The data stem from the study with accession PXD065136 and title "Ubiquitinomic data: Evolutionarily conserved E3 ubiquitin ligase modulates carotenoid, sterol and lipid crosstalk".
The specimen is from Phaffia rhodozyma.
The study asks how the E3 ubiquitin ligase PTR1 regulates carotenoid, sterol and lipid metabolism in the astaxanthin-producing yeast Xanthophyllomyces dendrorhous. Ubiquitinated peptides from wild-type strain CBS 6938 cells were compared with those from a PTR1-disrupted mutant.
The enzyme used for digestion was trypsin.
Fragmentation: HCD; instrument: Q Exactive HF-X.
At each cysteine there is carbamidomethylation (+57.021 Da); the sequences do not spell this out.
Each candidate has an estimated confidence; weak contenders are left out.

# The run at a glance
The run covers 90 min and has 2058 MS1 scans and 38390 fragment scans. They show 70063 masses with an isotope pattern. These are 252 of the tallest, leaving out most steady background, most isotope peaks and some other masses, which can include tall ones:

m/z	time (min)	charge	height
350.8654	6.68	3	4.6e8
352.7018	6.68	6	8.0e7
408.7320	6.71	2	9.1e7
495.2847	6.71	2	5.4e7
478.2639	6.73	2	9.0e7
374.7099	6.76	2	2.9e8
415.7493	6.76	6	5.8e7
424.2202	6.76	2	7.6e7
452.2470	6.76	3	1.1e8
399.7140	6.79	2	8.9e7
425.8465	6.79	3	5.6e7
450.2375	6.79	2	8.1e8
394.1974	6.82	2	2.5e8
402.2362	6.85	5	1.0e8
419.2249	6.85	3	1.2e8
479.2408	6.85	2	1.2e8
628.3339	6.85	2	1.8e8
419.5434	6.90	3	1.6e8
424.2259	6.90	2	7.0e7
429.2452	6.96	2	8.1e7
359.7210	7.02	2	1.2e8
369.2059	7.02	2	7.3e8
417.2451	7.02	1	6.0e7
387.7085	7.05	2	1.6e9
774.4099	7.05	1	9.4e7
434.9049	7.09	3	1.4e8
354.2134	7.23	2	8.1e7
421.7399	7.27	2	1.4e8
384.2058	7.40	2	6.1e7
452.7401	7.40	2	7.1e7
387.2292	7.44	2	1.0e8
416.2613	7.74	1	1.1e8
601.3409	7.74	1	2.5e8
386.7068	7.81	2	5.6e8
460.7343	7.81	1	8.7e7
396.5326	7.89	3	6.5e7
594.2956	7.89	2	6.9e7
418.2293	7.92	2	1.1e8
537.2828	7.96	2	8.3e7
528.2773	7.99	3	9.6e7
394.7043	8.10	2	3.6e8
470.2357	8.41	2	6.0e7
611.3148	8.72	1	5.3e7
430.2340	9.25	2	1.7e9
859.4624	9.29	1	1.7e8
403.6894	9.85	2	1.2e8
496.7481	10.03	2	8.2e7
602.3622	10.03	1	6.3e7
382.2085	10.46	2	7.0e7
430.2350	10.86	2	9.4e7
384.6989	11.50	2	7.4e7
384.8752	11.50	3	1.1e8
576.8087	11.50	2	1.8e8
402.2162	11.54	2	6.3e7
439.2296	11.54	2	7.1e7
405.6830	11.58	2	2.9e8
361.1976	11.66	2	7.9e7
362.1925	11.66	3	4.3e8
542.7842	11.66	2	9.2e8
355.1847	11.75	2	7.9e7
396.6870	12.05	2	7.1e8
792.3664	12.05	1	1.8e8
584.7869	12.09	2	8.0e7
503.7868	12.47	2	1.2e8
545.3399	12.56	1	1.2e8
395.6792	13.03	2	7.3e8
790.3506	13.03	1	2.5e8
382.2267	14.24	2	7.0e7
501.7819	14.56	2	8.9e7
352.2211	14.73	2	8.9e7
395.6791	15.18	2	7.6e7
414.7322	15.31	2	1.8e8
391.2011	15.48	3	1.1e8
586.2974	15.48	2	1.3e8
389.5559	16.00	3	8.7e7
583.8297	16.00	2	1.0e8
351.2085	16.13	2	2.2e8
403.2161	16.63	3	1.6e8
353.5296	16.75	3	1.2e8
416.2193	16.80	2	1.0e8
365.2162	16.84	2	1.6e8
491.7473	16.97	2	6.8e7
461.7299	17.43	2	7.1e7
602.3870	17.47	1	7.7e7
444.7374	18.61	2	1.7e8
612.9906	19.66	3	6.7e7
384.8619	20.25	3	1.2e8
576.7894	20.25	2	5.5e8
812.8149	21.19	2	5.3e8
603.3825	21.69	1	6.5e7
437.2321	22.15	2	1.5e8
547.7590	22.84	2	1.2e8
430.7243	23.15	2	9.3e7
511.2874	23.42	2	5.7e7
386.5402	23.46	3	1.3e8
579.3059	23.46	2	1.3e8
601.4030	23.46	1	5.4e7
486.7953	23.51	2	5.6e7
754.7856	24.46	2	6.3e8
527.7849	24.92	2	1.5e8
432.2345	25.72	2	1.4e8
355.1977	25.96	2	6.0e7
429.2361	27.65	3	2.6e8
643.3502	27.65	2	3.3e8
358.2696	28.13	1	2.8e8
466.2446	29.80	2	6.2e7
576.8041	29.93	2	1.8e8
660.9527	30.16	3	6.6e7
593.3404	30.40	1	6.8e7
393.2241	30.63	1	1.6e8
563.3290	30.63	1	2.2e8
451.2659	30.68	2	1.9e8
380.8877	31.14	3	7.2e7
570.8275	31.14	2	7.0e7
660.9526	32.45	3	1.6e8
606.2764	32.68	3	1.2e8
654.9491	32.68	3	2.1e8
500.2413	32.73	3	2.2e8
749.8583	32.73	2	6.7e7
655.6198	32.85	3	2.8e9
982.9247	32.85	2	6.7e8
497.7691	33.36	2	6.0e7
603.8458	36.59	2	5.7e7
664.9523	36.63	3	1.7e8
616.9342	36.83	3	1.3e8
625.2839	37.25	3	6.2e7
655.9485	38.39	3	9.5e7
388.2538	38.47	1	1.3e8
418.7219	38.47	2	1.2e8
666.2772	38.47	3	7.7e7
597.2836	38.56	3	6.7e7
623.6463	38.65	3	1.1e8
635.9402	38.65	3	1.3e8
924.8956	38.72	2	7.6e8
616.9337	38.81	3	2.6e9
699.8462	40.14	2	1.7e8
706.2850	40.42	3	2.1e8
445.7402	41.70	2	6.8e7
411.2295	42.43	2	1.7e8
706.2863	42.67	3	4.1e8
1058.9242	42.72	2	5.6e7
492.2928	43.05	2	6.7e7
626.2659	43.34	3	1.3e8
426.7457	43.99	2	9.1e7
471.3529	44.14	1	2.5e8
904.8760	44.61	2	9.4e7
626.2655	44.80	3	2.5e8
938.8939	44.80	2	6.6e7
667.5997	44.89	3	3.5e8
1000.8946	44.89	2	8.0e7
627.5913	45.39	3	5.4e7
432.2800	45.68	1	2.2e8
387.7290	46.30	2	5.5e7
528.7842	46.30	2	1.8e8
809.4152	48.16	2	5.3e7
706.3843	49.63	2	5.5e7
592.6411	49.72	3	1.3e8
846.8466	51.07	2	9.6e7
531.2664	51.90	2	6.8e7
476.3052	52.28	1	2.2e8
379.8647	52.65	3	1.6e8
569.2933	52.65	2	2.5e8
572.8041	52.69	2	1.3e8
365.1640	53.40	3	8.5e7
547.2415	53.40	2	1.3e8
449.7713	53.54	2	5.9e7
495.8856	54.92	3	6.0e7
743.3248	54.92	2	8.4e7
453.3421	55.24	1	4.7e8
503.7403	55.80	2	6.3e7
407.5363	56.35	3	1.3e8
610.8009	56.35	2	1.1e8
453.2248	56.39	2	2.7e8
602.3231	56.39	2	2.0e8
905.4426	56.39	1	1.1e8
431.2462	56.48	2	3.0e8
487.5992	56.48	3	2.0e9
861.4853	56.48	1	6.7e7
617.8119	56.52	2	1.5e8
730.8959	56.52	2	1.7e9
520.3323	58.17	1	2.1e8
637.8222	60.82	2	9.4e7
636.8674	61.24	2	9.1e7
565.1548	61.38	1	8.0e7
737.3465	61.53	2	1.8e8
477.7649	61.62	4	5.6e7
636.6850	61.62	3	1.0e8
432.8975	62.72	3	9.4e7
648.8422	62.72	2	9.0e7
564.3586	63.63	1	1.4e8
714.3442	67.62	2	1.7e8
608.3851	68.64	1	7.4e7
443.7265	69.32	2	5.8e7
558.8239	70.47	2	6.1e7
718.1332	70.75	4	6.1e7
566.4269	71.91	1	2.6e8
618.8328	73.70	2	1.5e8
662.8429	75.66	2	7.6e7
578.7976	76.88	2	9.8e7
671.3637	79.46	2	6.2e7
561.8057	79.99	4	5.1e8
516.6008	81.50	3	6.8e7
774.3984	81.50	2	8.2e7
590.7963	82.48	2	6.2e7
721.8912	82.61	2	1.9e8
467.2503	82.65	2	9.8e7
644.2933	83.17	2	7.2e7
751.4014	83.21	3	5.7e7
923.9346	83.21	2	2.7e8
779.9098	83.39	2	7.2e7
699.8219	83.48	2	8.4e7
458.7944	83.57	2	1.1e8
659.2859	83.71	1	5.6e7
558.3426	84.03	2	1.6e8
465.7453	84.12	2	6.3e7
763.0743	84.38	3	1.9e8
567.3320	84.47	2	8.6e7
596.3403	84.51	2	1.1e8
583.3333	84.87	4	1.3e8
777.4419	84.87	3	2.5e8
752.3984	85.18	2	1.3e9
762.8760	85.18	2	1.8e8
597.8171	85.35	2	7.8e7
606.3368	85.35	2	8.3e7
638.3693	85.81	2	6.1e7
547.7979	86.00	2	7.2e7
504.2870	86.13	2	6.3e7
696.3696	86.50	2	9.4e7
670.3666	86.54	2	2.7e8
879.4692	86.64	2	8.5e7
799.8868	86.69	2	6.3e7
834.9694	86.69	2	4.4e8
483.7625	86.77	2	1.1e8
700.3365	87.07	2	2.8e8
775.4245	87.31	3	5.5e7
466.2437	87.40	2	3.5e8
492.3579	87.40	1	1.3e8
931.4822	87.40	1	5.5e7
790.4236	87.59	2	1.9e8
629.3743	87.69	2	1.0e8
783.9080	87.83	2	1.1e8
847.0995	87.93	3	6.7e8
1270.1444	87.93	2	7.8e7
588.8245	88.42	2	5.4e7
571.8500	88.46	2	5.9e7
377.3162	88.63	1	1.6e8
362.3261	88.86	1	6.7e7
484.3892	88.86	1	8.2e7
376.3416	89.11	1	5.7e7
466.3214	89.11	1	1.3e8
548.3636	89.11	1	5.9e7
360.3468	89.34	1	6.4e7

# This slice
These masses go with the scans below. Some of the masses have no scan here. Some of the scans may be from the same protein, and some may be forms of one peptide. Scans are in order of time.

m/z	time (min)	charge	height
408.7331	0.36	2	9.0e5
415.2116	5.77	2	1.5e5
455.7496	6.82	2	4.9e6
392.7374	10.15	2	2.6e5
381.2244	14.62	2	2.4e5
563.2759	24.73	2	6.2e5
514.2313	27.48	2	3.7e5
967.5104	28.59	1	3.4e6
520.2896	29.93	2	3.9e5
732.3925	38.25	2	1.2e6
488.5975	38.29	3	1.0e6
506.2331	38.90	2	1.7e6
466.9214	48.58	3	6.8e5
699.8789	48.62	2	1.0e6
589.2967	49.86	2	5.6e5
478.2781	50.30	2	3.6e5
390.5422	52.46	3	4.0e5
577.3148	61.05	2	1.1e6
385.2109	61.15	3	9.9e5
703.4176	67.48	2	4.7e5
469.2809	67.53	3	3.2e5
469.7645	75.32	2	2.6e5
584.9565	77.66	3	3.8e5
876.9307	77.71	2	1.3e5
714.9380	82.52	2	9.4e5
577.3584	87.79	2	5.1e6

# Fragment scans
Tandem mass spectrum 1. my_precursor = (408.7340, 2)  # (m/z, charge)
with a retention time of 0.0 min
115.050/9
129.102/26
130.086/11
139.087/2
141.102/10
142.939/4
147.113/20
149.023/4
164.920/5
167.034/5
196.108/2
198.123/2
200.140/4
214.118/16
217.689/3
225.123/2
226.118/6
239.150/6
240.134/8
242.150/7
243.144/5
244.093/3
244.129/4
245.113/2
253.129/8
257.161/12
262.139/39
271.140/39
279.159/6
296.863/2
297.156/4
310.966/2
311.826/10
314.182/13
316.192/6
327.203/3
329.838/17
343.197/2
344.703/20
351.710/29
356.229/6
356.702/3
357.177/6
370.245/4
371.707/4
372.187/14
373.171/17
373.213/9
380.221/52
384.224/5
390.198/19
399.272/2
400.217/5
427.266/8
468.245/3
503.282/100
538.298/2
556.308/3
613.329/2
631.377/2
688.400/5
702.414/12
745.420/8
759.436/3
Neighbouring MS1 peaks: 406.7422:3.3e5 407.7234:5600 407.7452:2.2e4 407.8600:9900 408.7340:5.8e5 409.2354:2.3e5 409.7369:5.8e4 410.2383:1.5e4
Annotation: 147.113 [y1]; 390.198 [y4]; 503.282 [y5]; 200.140 [b2]; 314.182 [b3]; 427.266 [b4]; 613.329 [b6]; 129.102 [y1-H2O]; 130.086 [y1-NH3]; 372.187 [y4-H2O]; 373.171 [y4-NH3]; 297.156 [b3-NH3]; 399.272 [a4]; 400.217 [parent-NH3++]; 244.093 [internal-GEG]; 357.177 [internal-IGEG]
Top hit: KANIGEGK [0.35]; or KAINGEGK [0.25]; or KAINEGGK [0.15]
The peaks leave doubt about the order of one residue pair.

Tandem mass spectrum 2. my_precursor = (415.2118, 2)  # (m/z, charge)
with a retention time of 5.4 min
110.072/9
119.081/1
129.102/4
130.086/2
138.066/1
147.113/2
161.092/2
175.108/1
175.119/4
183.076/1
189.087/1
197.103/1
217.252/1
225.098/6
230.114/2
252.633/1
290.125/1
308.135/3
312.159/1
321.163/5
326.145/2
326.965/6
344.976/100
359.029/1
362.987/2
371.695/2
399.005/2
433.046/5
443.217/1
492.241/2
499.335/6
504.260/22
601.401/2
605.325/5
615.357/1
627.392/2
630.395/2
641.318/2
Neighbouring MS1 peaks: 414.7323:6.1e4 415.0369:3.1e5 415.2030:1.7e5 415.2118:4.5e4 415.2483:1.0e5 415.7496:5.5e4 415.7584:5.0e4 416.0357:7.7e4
Annotation: 175.119 [y1]; 492.241 [y4]; 605.325 [y5]; 371.695 [y6++]; 225.098 [b2]; 197.103 [a2]; 110.072 [imm H]
Top hit: SHLESTR [0.90]
From: 26S proteasome regulatory subunit RPN1 (A0A0F7SQA7, Phaffia rhodozyma)

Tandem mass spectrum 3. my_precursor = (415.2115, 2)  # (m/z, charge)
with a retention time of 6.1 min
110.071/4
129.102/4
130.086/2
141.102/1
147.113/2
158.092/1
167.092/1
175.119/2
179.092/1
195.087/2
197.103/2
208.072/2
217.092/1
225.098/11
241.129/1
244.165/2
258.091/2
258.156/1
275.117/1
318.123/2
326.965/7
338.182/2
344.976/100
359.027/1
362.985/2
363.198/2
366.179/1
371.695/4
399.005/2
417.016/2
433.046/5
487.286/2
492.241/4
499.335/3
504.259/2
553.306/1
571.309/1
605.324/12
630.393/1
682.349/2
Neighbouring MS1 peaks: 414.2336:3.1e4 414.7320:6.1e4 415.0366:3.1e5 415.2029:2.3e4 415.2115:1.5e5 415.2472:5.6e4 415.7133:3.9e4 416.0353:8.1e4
Same precursor as scan 2. Shared peaks include that scan's b2, y1, y4, y5 and y6++.
Annotation: 175.119 [y1]; 363.198 [y3]; 492.241 [y4]; 605.324 [y5]; 371.695 [y6++]; 225.098 [b2]; 338.182 [b3]; 158.092 [y1-NH3]; 258.156 [y2-H2O]; 197.103 [a2]; 110.071 [imm H]
Top hit: SHLESTR [0.99]
From: 26S proteasome regulatory subunit RPN1 (A0A0F7SQA7, Phaffia rhodozyma)

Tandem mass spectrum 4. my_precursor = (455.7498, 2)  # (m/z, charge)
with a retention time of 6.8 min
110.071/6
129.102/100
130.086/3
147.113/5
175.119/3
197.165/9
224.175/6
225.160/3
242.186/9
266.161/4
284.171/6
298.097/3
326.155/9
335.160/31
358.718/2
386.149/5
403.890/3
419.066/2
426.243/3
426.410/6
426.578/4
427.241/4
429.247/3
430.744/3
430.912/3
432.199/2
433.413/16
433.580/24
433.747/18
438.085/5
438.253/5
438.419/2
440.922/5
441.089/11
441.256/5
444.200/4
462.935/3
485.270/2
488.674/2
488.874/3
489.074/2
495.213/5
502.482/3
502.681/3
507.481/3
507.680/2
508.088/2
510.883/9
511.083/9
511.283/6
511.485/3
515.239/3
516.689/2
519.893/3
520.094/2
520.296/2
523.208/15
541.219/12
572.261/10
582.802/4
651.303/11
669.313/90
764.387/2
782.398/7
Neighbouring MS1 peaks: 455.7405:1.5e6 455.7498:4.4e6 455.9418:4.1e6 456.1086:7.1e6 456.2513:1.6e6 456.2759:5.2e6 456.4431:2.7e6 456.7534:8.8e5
Annotation: 147.113 [y1]; 284.171 [y2]; 444.200 [y3]; 515.239 [y4]; 572.261 [y5]; 669.313 [y6]; 335.160 [y6++]; 782.398 [y7]; 242.186 [b2]; 764.387 [b7]; 129.102 [y1-H2O]; 130.086 [y1-NH3]; 266.161 [y2-H2O]; 224.175 [b2-H2O]; 225.160 [b2-NH3]; 386.149 [internal-PGAC]; 523.208 [internal-PGACH]; 110.071 [imm H]
Top hit: KLPGACHK [0.99]
From: adenine phosphoribosyltransferase (A0A0F7SIL2, Phaffia rhodozyma)

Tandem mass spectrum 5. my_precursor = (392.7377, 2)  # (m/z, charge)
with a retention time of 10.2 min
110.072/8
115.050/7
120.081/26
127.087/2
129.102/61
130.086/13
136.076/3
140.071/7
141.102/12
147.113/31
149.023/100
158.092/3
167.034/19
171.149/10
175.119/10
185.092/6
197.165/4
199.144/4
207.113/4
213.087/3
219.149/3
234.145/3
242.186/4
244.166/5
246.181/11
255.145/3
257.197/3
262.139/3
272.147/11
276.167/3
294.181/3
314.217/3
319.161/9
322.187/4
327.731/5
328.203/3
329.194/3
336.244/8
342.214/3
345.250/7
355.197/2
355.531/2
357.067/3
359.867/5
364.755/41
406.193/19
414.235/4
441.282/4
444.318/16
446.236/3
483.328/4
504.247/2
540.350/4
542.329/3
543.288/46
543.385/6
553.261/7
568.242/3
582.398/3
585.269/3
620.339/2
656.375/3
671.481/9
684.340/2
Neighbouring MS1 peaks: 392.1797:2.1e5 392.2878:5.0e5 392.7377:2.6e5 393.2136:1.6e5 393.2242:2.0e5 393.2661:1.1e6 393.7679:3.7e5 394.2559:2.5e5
Annotation: 175.119 [y1]; 446.236 [y4]; 543.288 [y5]; 272.147 [y5++]; 656.375 [y6]; 242.186 [b2]; 158.092 [y1-NH3]; 255.145 [y2-NH3]
Top hit: KIPSSPR [0.80]; or KLPSSPR [0.10]
Leucine and isoleucine cannot be told apart here.
From: 26S proteasome regulatory subunit RPN1 (A0A0F7SQA7, Phaffia rhodozyma)

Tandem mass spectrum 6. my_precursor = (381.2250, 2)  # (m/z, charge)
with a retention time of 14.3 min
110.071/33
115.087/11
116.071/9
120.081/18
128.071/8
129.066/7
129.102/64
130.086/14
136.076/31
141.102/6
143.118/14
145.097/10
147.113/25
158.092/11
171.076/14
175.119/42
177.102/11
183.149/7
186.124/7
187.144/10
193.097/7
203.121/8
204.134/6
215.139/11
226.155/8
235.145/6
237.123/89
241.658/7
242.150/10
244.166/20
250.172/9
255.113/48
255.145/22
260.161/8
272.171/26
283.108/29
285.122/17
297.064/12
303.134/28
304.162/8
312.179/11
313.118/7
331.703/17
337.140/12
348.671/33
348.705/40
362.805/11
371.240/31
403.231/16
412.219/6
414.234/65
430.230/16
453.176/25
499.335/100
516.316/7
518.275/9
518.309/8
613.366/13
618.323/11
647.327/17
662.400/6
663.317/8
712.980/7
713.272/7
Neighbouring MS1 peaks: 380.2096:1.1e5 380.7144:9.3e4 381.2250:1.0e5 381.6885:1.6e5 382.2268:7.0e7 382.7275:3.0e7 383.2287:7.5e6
Annotation: none made
Top hit: none found

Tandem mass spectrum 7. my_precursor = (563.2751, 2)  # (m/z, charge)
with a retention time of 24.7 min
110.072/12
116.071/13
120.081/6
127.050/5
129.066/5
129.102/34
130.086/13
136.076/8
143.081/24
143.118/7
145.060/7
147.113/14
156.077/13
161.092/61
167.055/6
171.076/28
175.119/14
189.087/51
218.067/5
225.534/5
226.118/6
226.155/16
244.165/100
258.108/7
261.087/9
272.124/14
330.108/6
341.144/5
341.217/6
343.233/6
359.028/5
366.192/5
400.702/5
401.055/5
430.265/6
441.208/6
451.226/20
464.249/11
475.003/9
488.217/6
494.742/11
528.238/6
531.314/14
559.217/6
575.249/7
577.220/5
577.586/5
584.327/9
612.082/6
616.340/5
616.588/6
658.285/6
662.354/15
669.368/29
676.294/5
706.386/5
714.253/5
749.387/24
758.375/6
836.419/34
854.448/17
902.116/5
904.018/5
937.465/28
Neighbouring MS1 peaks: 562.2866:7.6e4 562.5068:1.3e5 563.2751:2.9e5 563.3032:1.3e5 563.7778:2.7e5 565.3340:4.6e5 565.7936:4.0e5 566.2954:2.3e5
Annotation: 147.113 [y1]; 244.165 [y2]; 343.233 [y3]; 430.265 [y4]; 531.314 [y5]; 662.354 [y6]; 749.387 [y7]; 836.419 [y8]; 937.465 [y9]; 189.087 [b2]; 129.102 [y1-H2O]; 130.086 [y1-NH3]; 226.155 [y2-H2O]; 366.192 [y7-H2O++]; 171.076 [b2-H2O]; 272.124 [b3-H2O]; 161.092 [a2]
Top hit: TSTSSMTSVPK [0.99]
From: 26S proteasome regulatory subunit RPN1 (A0A0F7SQA7, Phaffia rhodozyma)

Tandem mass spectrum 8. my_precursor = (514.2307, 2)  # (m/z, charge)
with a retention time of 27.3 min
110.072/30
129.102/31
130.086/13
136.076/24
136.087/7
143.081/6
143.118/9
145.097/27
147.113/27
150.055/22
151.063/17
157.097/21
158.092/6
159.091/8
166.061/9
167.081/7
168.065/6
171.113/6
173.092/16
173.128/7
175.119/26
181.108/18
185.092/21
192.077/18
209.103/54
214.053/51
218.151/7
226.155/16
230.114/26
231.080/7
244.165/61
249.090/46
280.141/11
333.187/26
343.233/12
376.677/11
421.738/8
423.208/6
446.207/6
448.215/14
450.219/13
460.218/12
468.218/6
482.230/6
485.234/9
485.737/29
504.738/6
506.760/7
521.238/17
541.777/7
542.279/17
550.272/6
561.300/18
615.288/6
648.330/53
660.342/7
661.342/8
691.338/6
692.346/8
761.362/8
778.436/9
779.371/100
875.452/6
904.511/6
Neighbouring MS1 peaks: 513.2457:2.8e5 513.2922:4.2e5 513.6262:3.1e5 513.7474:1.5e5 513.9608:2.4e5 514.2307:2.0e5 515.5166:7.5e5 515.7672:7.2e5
Annotation: 175.119 [y1]; 333.187 [y3]; 448.215 [y4]; 561.300 [y5]; 648.330 [y6]; 779.371 [y7]; 249.090 [b2]; 158.092 [y1-NH3]; 761.362 [y7-H2O]; 185.092 [b2-CH4SO]; 231.080 [b2-H2O]; 482.230 [parent-CH4SO++]
Top hit: TM[Oxidation]MSIDSAR [0.99]
From: 26S proteasome regulatory subunit RPN1 (A0A0F7SQA7, Phaffia rhodozyma)

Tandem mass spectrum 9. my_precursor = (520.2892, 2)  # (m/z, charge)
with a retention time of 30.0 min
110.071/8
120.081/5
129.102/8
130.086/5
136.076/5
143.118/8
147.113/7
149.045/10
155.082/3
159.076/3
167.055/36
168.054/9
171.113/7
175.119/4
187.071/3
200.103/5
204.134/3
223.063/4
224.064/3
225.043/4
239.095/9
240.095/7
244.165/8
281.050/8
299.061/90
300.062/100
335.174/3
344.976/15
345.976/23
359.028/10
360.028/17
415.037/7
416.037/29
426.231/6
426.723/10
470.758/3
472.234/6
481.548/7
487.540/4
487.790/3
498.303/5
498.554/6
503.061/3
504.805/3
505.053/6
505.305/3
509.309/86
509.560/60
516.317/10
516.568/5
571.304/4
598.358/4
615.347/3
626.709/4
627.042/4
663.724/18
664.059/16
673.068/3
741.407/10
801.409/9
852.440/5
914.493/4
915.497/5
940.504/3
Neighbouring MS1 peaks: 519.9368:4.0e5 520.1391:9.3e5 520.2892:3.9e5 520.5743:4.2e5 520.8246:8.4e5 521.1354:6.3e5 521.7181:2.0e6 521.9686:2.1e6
Annotation: 147.113 [y1]; 204.134 [y2]; 335.174 [y3]; 472.234 [y4]; 571.304 [y5]; 741.407 [y7]; 940.504 [y9]; 470.758 [y9++]; 171.113 [b2]; 129.102 [y1-H2O]; 130.086 [y1-NH3]; 852.440 [y8-NH3]; 426.723 [y8-NH3++]; 143.118 [a2]; 110.071 [imm H]
Top hit: VAQGLVHMGK [0.90]
From: 26S proteasome regulatory subunit RPN1 (A0A0F7SQA7, Phaffia rhodozyma)

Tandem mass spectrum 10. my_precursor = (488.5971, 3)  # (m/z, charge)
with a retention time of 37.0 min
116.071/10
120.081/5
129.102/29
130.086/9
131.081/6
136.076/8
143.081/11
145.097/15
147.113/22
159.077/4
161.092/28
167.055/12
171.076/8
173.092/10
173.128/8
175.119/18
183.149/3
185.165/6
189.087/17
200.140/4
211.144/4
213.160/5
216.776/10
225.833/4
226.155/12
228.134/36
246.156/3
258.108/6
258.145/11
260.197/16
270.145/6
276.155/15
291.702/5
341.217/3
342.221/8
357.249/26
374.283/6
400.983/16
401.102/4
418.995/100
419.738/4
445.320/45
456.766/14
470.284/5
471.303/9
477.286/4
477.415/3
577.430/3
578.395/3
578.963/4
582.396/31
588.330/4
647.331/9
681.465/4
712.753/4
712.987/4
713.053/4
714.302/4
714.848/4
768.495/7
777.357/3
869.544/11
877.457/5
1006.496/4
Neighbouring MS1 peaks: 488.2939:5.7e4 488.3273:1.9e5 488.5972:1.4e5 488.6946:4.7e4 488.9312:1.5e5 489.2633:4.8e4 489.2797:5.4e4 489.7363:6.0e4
Compared with scan 7, the neutral mass is about 338.23 Da heavier. The peaks in common include scan 7's b2 and y1. Moved by the same mass: scan 7's y2 to 582.396 (y5 here), y3 to 681.465 (y6 here), y4 to 768.495 (y7 here), y5 to 869.544 (y8 here).
Annotation: 147.113 [y1]; 260.197 [y2]; 357.249 [y3]; 582.396 [y5]; 291.702 [y5++]; 681.465 [y6]; 768.495 [y7]; 869.544 [y8]; 189.087 [b2]; 129.102 [y1-H2O]; 130.086 [y1-NH3]; 171.076 [b2-H2O]; 161.092 [a2]
Top hit: TSTSSMTSVPKPLK [0.99]
From: 26S proteasome regulatory subunit RPN1 (A0A0F7SQA7, Phaffia rhodozyma)

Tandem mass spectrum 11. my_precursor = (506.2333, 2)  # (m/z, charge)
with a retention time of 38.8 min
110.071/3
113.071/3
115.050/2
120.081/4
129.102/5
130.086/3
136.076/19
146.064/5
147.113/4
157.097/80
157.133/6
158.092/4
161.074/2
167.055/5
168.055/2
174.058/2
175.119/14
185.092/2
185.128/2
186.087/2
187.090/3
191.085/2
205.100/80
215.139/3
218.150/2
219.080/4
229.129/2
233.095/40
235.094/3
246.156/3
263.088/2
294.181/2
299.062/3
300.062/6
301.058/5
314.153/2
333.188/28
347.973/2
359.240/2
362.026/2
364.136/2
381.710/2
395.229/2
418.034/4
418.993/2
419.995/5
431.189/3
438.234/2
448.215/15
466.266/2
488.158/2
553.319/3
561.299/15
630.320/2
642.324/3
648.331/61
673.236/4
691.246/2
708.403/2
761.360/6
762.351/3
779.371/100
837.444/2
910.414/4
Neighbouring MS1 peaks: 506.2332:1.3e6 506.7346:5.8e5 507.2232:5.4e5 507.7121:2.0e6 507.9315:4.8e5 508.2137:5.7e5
Against scan 8, the neutral mass is about 15.99 Da lighter. Shared peaks include that scan's y1, y3, y4, y5, y6 and y7. Moved by the same mass: scan 8's b2 to 233.095.
Annotation: 175.119 [y1]; 246.156 [y2]; 333.188 [y3]; 448.215 [y4]; 561.299 [y5]; 648.331 [y6]; 779.371 [y7]; 910.414 [y8]; 233.095 [b2]; 364.136 [b3]; 158.092 [y1-NH3]; 229.129 [y2-NH3]; 431.189 [y4-NH3]; 630.320 [y6-H2O]; 761.360 [y7-H2O]; 762.351 [y7-NH3]; 205.100 [a2]; 191.085 [internal-MS-CO]; 219.080 [internal-MS]; 235.094 [internal-MM-CO]; 263.088 [internal-MM]
Top hit: TMMSIDSAR [0.99]
From: 26S proteasome regulatory subunit RPN1 (A0A0F7SQA7, Phaffia rhodozyma)

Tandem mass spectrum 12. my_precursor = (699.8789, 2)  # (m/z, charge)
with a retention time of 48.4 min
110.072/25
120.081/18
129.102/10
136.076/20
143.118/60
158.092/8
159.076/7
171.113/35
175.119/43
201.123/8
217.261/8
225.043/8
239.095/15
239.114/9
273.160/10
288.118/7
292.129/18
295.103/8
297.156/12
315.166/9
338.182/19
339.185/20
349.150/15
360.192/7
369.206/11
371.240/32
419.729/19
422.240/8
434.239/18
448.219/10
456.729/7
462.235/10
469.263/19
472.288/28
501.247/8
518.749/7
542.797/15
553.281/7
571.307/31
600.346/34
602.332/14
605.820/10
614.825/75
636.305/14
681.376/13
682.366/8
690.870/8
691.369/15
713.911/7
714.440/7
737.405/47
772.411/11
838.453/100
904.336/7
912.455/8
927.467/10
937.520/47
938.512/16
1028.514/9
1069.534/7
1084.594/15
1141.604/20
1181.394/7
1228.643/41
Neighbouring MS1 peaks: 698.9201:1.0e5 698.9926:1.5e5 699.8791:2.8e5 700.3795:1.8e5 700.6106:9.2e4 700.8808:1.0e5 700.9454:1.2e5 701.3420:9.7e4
Annotation: 175.119 [y1]; 371.240 [y3]; 472.288 [y4]; 600.346 [y5]; 737.405 [y6]; 369.206 [y6++]; 838.453 [y7]; 419.729 [y7++]; 937.520 [y8]; 469.263 [y8++]; 1084.594 [y9]; 542.797 [y9++]; 1141.604 [y10]; 571.307 [y10++]; 1228.643 [y11]; 614.825 [y11++]; 171.113 [b2]; 315.166 [b4]; 462.235 [b5]; 927.467 [b9]; 1028.514 [b10]; 158.092 [y1-NH3]; 605.820 [y11-H2O++]; 297.156 [b4-H2O]; 143.118 [a2]; 434.239 [a5]; 690.870 [parent-H2O++]; 691.369 [parent-NH3++]; 201.123 [internal-IS]; 239.114 [internal-TH]; 292.129 [internal-SGF]; 338.182 [internal-VTH]; 110.072 [imm H]; 120.081 [imm F]
Top hit: GISGFVTHQTPVR [0.99]
From: 26S proteasome regulatory subunit RPN1 (A0A0F7SQA7, Phaffia rhodozyma)

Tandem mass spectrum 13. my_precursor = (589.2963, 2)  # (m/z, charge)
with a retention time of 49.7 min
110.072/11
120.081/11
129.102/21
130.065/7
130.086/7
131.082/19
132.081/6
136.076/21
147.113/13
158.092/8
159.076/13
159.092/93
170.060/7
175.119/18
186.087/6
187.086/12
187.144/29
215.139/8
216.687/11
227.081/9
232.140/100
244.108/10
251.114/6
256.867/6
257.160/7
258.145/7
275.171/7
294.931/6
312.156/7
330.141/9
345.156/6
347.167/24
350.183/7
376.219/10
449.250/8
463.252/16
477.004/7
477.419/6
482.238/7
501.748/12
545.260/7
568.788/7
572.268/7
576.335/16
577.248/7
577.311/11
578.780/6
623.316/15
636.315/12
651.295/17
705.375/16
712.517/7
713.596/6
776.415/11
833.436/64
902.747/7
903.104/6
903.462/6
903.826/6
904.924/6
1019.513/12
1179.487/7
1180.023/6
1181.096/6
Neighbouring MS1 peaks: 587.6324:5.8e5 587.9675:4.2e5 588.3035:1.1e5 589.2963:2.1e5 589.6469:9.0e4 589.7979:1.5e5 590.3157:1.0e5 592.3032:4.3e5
Annotation: 147.113 [y1]; 275.171 [y2]; 376.219 [y3]; 463.252 [y4]; 576.335 [y5]; 705.375 [y6]; 776.415 [y7]; 833.436 [y8]; 1019.513 [y9]; 159.076 [b2]; 345.156 [b3]; 129.102 [y1-H2O]; 130.086 [y1-NH3]; 257.160 [y2-H2O]; 258.145 [y2-NH3]; 501.748 [y9-NH3++]; 131.082 [a2]; 159.092 [imm W]
Top hit: SAWGAELSTQK [0.99]
From: 26S proteasome regulatory subunit RPN1 (A0A0F7SQA7, Phaffia rhodozyma)

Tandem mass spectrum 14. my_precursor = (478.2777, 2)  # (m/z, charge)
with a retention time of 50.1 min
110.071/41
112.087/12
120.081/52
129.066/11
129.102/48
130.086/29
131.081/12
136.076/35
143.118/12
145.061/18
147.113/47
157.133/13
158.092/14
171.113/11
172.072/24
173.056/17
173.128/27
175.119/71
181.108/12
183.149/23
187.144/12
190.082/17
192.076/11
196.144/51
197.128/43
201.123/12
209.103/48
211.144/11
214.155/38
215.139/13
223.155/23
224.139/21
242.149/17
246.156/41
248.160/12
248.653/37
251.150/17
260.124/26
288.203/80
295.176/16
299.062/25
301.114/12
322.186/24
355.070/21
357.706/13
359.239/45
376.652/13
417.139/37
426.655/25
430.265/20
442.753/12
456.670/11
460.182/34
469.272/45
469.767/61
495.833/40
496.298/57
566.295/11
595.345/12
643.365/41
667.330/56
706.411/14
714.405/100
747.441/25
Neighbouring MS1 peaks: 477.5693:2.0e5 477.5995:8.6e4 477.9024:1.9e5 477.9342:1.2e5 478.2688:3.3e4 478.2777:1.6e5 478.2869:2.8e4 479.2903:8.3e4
Annotation: 175.119 [y1]; 246.156 [y2]; 359.239 [y3]; 496.298 [y4]; 248.653 [y4++]; 643.365 [y5]; 322.186 [y5++]; 714.405 [y6]; 357.706 [y6++]; 242.149 [b2]; 158.092 [y1-NH3]; 224.139 [b2-H2O]; 295.176 [b3-H2O]; 214.155 [a2]; 469.272 [parent-H2O++]; 469.767 [parent-NH3++]; 223.155 [internal-HL-CO]; 251.150 [internal-HL]; 110.071 [imm H]; 112.087 [imm R-NH3]; 120.081 [imm F]
Top hit: QLAFHLAR [0.99]
From: 26S proteasome regulatory subunit RPN1 (A0A0F7SQA7, Phaffia rhodozyma)

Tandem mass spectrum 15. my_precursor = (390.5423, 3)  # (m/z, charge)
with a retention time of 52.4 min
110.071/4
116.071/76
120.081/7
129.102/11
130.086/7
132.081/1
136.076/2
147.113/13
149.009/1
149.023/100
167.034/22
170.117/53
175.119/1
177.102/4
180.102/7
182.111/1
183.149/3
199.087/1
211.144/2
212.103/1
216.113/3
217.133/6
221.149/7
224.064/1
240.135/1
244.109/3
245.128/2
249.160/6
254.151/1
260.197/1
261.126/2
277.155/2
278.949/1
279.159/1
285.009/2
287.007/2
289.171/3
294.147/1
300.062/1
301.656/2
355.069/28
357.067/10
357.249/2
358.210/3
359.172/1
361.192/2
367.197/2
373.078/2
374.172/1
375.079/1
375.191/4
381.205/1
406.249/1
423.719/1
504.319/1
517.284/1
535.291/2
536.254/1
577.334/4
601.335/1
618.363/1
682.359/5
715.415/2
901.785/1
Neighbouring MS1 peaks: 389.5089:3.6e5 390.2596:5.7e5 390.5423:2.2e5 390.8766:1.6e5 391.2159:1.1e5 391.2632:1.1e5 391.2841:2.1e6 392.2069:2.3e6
Annotation: 147.113 [y1]; 260.197 [y2]; 357.249 [y3]; 504.319 [y4]; 618.363 [y5]; 715.415 [y6]; 358.210 [y6++]; 129.102 [y1-H2O]; 130.086 [y1-NH3]; 601.335 [y5-NH3]; 254.151 [b3-CH4SO]; 110.071 [imm H]; 120.081 [imm F]
Top hit: M[Oxidation]GLHPNFPIK [0.90]
From: adenine phosphoribosyltransferase (A0A0F7SIL2, Phaffia rhodozyma)

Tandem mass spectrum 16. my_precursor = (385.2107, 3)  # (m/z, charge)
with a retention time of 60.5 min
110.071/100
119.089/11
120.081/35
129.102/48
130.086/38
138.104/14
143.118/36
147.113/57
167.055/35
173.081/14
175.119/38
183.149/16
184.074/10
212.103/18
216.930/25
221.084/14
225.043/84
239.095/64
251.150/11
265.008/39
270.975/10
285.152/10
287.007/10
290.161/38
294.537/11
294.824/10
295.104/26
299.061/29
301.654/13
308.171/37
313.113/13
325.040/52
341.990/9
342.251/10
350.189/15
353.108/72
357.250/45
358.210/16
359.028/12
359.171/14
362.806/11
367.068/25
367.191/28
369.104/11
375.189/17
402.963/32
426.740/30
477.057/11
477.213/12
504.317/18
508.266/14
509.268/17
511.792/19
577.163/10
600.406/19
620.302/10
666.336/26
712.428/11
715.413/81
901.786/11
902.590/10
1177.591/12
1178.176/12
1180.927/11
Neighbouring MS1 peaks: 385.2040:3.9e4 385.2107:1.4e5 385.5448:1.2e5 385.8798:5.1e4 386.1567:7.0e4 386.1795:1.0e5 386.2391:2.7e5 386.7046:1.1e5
Against scan 15, this peptide measures about 15.99 Da lighter. Recurring here: that scan's y1, y3, y4, y6 and y6++.
Annotation: 147.113 [y1]; 357.250 [y3]; 504.317 [y4]; 715.413 [y6]; 358.210 [y6++]; 426.740 [y7++]; 511.792 [y9++]; 129.102 [y1-H2O]; 130.086 [y1-NH3]; 308.171 [internal-GLH]; 359.171 [internal-PNF]; 110.071 [imm H]; 120.081 [imm F]
Top hit: MGLHPNFPIK [0.99]
From: adenine phosphoribosyltransferase (A0A0F7SIL2, Phaffia rhodozyma)

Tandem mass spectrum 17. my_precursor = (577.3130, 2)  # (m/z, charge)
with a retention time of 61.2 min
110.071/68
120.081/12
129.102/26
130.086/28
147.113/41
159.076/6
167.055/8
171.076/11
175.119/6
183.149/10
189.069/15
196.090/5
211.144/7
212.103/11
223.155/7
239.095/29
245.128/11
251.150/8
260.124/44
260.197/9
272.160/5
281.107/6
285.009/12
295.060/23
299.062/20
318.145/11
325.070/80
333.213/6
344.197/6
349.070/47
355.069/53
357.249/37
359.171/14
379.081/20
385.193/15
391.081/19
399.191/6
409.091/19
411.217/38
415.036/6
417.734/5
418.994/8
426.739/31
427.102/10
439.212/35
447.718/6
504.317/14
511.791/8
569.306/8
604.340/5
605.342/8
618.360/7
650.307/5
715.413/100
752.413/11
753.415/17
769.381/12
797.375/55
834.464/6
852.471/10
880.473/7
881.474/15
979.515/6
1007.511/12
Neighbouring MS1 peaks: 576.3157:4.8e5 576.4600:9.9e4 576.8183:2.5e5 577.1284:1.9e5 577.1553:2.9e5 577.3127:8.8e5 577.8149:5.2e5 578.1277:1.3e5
Same neutral mass as scan 16, in a different charge state. The peaks in common include that scan's y1, y3, y4, y6, y7++ and y9++.
Annotation: 147.113 [y1]; 260.197 [y2]; 357.249 [y3]; 504.317 [y4]; 618.360 [y5]; 715.413 [y6]; 852.471 [y7]; 426.739 [y7++]; 511.791 [y9++]; 189.069 [b2]; 439.212 [b4]; 650.307 [b6]; 797.375 [b7]; 399.191 [b7++]; 447.718 [b8++]; 1007.511 [b9]; 129.102 [y1-H2O]; 130.086 [y1-NH3]; 411.217 [a4]; 769.381 [a7]; 979.515 [a9]; 183.149 [internal-PI-CO]; 211.144 [internal-PI]; 212.103 [internal-PN]; 223.155 [internal-LH-CO]; 245.128 [internal-FP]; 251.150 [internal-LH]; 359.171 [internal-PNF]; 569.306 [internal-PNFPI]; 110.071 [imm H]; 120.081 [imm F]
Top hit: MGLHPNFPIK [0.99]
From: adenine phosphoribosyltransferase (A0A0F7SIL2, Phaffia rhodozyma)

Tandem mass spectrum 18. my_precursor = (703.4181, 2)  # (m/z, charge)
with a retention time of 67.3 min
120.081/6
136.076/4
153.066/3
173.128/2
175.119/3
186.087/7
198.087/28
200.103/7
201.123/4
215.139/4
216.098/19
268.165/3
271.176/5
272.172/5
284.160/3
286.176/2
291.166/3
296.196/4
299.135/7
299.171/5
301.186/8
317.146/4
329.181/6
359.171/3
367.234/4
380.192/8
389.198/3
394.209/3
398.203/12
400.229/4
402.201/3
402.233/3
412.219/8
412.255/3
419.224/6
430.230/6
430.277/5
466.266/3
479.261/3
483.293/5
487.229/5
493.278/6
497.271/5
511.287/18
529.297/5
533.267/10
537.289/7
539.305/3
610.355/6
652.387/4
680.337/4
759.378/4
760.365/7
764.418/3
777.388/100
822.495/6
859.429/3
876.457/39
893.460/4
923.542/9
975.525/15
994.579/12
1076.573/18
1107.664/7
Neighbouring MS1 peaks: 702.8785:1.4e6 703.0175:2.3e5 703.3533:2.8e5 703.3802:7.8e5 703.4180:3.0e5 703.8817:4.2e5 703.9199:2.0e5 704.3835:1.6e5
Annotation: 175.119 [y1]; 539.305 [y5]; 652.387 [y6]; 822.495 [y8]; 923.542 [y9]; 994.579 [y10]; 1107.664 [y11]; 200.103 [b3]; 299.171 [b4]; 412.255 [b5]; 483.293 [b6]; 271.176 [a4]
Top hit: AGAVLATGILHAGVR [0.90]
From: 26S proteasome regulatory subunit RPN1 (A0A0F7SQA7, Phaffia rhodozyma)
Probable second peptide in the scan: GSALTVVPFNQGSK, charge 2, m/z 702.88; its peaks: 216.098 [b3]; 291.166 [y3]; 329.181 [b4]; 419.224 [y4]; 430.230 [b5]; 529.297 [b6]; 533.267 [y5]; 680.337 [y6]; 777.388 [y7]; 876.457 [y8]; 975.525 [y9]; 1076.573 [y10]

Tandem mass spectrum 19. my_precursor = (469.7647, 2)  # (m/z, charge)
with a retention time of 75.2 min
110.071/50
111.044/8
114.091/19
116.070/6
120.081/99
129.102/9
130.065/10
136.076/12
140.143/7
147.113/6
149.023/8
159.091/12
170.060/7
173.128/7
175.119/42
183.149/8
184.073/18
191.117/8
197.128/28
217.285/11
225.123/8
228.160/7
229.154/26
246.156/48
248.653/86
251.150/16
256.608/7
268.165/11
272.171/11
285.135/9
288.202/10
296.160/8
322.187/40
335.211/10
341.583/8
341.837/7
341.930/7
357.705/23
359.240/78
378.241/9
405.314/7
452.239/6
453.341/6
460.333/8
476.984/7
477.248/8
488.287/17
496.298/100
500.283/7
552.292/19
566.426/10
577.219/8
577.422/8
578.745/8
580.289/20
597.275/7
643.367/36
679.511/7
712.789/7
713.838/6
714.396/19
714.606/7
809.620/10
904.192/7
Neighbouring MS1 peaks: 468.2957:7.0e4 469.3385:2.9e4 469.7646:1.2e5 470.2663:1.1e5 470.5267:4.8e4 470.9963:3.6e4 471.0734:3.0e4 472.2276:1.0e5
Relative to scan 14, this peptide measures about 17.03 Da lighter. The peaks in common include that scan's y1, y2, y3, y4, y4++, y5, y5++ and y6++. Shifted by that mass: that scan's b2 to 225.123.
Annotation: 175.119 [y1]; 246.156 [y2]; 359.240 [y3]; 496.298 [y4]; 248.653 [y4++]; 643.367 [y5]; 322.187 [y5++]; 357.705 [y6++]; 225.123 [b2]; 296.160 [b3]; 580.289 [b5]; 197.128 [a2]; 268.165 [a3]; 552.292 [a5]; 251.150 [internal-HL]; 285.135 [internal-FH]; 110.071 [imm H]; 120.081 [imm F]
Top hit: [Gln->pyro-Glu]-QLAFHLAR [0.99]
From: 26S proteasome regulatory subunit RPN1 (A0A0F7SQA7, Phaffia rhodozyma)

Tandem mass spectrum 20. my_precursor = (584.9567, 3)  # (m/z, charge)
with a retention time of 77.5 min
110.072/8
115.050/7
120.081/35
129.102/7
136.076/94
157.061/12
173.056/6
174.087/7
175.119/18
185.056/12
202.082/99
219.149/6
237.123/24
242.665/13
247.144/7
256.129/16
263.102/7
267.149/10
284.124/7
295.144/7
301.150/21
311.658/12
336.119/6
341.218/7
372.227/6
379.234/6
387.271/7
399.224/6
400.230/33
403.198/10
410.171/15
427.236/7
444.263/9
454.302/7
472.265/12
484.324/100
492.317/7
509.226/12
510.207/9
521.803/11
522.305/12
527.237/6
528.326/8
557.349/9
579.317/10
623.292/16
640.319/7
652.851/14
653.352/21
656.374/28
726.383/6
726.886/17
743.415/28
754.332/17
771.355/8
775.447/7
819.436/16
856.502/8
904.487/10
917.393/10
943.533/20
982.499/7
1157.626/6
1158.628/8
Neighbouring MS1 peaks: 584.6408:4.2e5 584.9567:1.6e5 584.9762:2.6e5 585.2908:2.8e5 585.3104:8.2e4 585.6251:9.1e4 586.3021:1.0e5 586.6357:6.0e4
Annotation: 175.119 [y1]; 387.271 [y3]; 484.324 [y4]; 242.665 [y4++]; 656.374 [y6]; 819.436 [y7]; 982.499 [y8]; 527.237 [b4]; 640.319 [b5]; 771.355 [b6]; 509.226 [b4-H2O]; 510.207 [b4-NH3]; 623.292 [b5-NH3]; 311.658 [b5-H2O++]; 754.332 [b6-NH3]; 917.393 [b7-NH3]; 173.056 [internal-GD]; 336.119 [internal-YGD]; 110.072 [imm H]; 120.081 [imm F]; 136.076 [imm Y]
Top hit: QFNHLMYYGDPVIR [0.99]
From: 26S proteasome regulatory subunit RPN1 (A0A0F7SQA7, Phaffia rhodozyma)
Probable second peptide in the scan: SNVFFDVSISQKPAGR, charge 3, m/z 584.64; its peaks: 202.082 [b2]; 301.150 [b3]; 400.230 [y4]; 528.326 [y5]; 743.415 [y7]; 856.502 [y8]; 943.533 [y9]; 1157.626 [y11]

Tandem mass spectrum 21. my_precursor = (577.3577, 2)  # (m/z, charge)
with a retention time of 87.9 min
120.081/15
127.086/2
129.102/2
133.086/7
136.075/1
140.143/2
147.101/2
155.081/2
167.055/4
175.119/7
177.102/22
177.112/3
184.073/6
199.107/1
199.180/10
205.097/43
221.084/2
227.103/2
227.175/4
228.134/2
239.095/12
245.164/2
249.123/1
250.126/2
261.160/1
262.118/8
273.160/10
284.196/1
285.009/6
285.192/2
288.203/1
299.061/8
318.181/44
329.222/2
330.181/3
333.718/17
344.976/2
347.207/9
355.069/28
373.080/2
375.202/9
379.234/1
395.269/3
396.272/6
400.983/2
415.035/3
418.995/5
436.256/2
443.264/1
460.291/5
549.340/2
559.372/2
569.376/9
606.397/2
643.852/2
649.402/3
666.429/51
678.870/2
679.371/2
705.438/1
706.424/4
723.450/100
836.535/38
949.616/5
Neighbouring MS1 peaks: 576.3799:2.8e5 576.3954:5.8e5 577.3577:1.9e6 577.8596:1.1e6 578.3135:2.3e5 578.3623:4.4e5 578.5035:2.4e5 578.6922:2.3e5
Annotation: 175.119 [y1]; 288.203 [y2]; 569.376 [y5]; 285.192 [y5++]; 666.429 [y6]; 333.718 [y6++]; 723.450 [y7]; 836.535 [y8]; 949.616 [y9]; 205.097 [b2]; 318.181 [b3]; 649.402 [y6-NH3]; 706.424 [y7-NH3]; 177.102 [a2]; 127.086 [internal-GP-CO]; 155.081 [internal-GP]; 199.180 [internal-LL-CO]; 227.175 [internal-LL]; 261.160 [internal-FL]; 284.196 [internal-LLG]; 379.234 [internal-PPLA]; 120.081 [imm F]
Top hit: GFLLGPPLALR [0.99]
From: adenine phosphoribosyltransferase (A0A0F7SIL2, Phaffia rhodozyma)

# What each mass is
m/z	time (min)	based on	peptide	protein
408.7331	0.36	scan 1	KANIGEGK (only a guess)	-
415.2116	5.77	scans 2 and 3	SHLESTR	26S proteasome regulatory subunit RPN1 (A0A0F7SQA7)
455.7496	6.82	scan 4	KLPGACHK	adenine phosphoribosyltransferase (A0A0F7SIL2)
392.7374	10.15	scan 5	KIPSSPR (I or L uncertain)	26S proteasome regulatory subunit RPN1 (A0A0F7SQA7)
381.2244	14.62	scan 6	unlabelled	-
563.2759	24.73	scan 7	TSTSSMTSVPK	26S proteasome regulatory subunit RPN1 (A0A0F7SQA7)
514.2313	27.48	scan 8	TM[Oxidation]MSIDSAR	26S proteasome regulatory subunit RPN1 (A0A0F7SQA7)
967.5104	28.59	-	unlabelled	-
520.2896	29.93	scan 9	VAQGLVHMGK	26S proteasome regulatory subunit RPN1 (A0A0F7SQA7)
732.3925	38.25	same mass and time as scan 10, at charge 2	TSTSSMTSVPKPLK	26S proteasome regulatory subunit RPN1 (A0A0F7SQA7)
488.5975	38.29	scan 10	TSTSSMTSVPKPLK	26S proteasome regulatory subunit RPN1 (A0A0F7SQA7)
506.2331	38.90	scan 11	TMMSIDSAR	26S proteasome regulatory subunit RPN1 (A0A0F7SQA7)
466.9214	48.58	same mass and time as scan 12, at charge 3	GISGFVTHQTPVR	26S proteasome regulatory subunit RPN1 (A0A0F7SQA7)
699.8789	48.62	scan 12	GISGFVTHQTPVR	26S proteasome regulatory subunit RPN1 (A0A0F7SQA7)
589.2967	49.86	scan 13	SAWGAELSTQK	26S proteasome regulatory subunit RPN1 (A0A0F7SQA7)
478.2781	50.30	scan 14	QLAFHLAR	26S proteasome regulatory subunit RPN1 (A0A0F7SQA7)
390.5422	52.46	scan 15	M[Oxidation]GLHPNFPIK	adenine phosphoribosyltransferase (A0A0F7SIL2)
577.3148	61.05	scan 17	MGLHPNFPIK	adenine phosphoribosyltransferase (A0A0F7SIL2)
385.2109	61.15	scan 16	MGLHPNFPIK	adenine phosphoribosyltransferase (A0A0F7SIL2)
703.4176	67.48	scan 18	AGAVLATGILHAGVR	26S proteasome regulatory subunit RPN1 (A0A0F7SQA7)
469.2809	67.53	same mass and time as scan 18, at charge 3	AGAVLATGILHAGVR	26S proteasome regulatory subunit RPN1 (A0A0F7SQA7)
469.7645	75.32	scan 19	[Gln->pyro-Glu]-QLAFHLAR	26S proteasome regulatory subunit RPN1 (A0A0F7SQA7)
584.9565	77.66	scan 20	QFNHLMYYGDPVIR	26S proteasome regulatory subunit RPN1 (A0A0F7SQA7)
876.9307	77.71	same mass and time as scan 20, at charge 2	QFNHLMYYGDPVIR	26S proteasome regulatory subunit RPN1 (A0A0F7SQA7)
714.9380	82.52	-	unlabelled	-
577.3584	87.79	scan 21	GFLLGPPLALR	adenine phosphoribosyltransferase (A0A0F7SIL2)

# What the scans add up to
- Scans 2, 3, 5, 7, 8, 9, 10, 11, 12, 13, 14, 18, 19 and 20: 11 peptides of 26S proteasome regulatory subunit RPN1 (A0A0F7SQA7, Phaffia rhodozyma). These scans cover residues 98-111, 125-135, 221-227, 344-351, 411-426, 501-515, 713-726, 803-812 and 900-912 of its 950 residues.
- Scans 4, 15, 16, 17 and 21: 3 peptides of adenine phosphoribosyltransferase (A0A0F7SIL2, Phaffia rhodozyma). These scans cover residues 28-37, 88-98 and 111-118 of its 200 residues.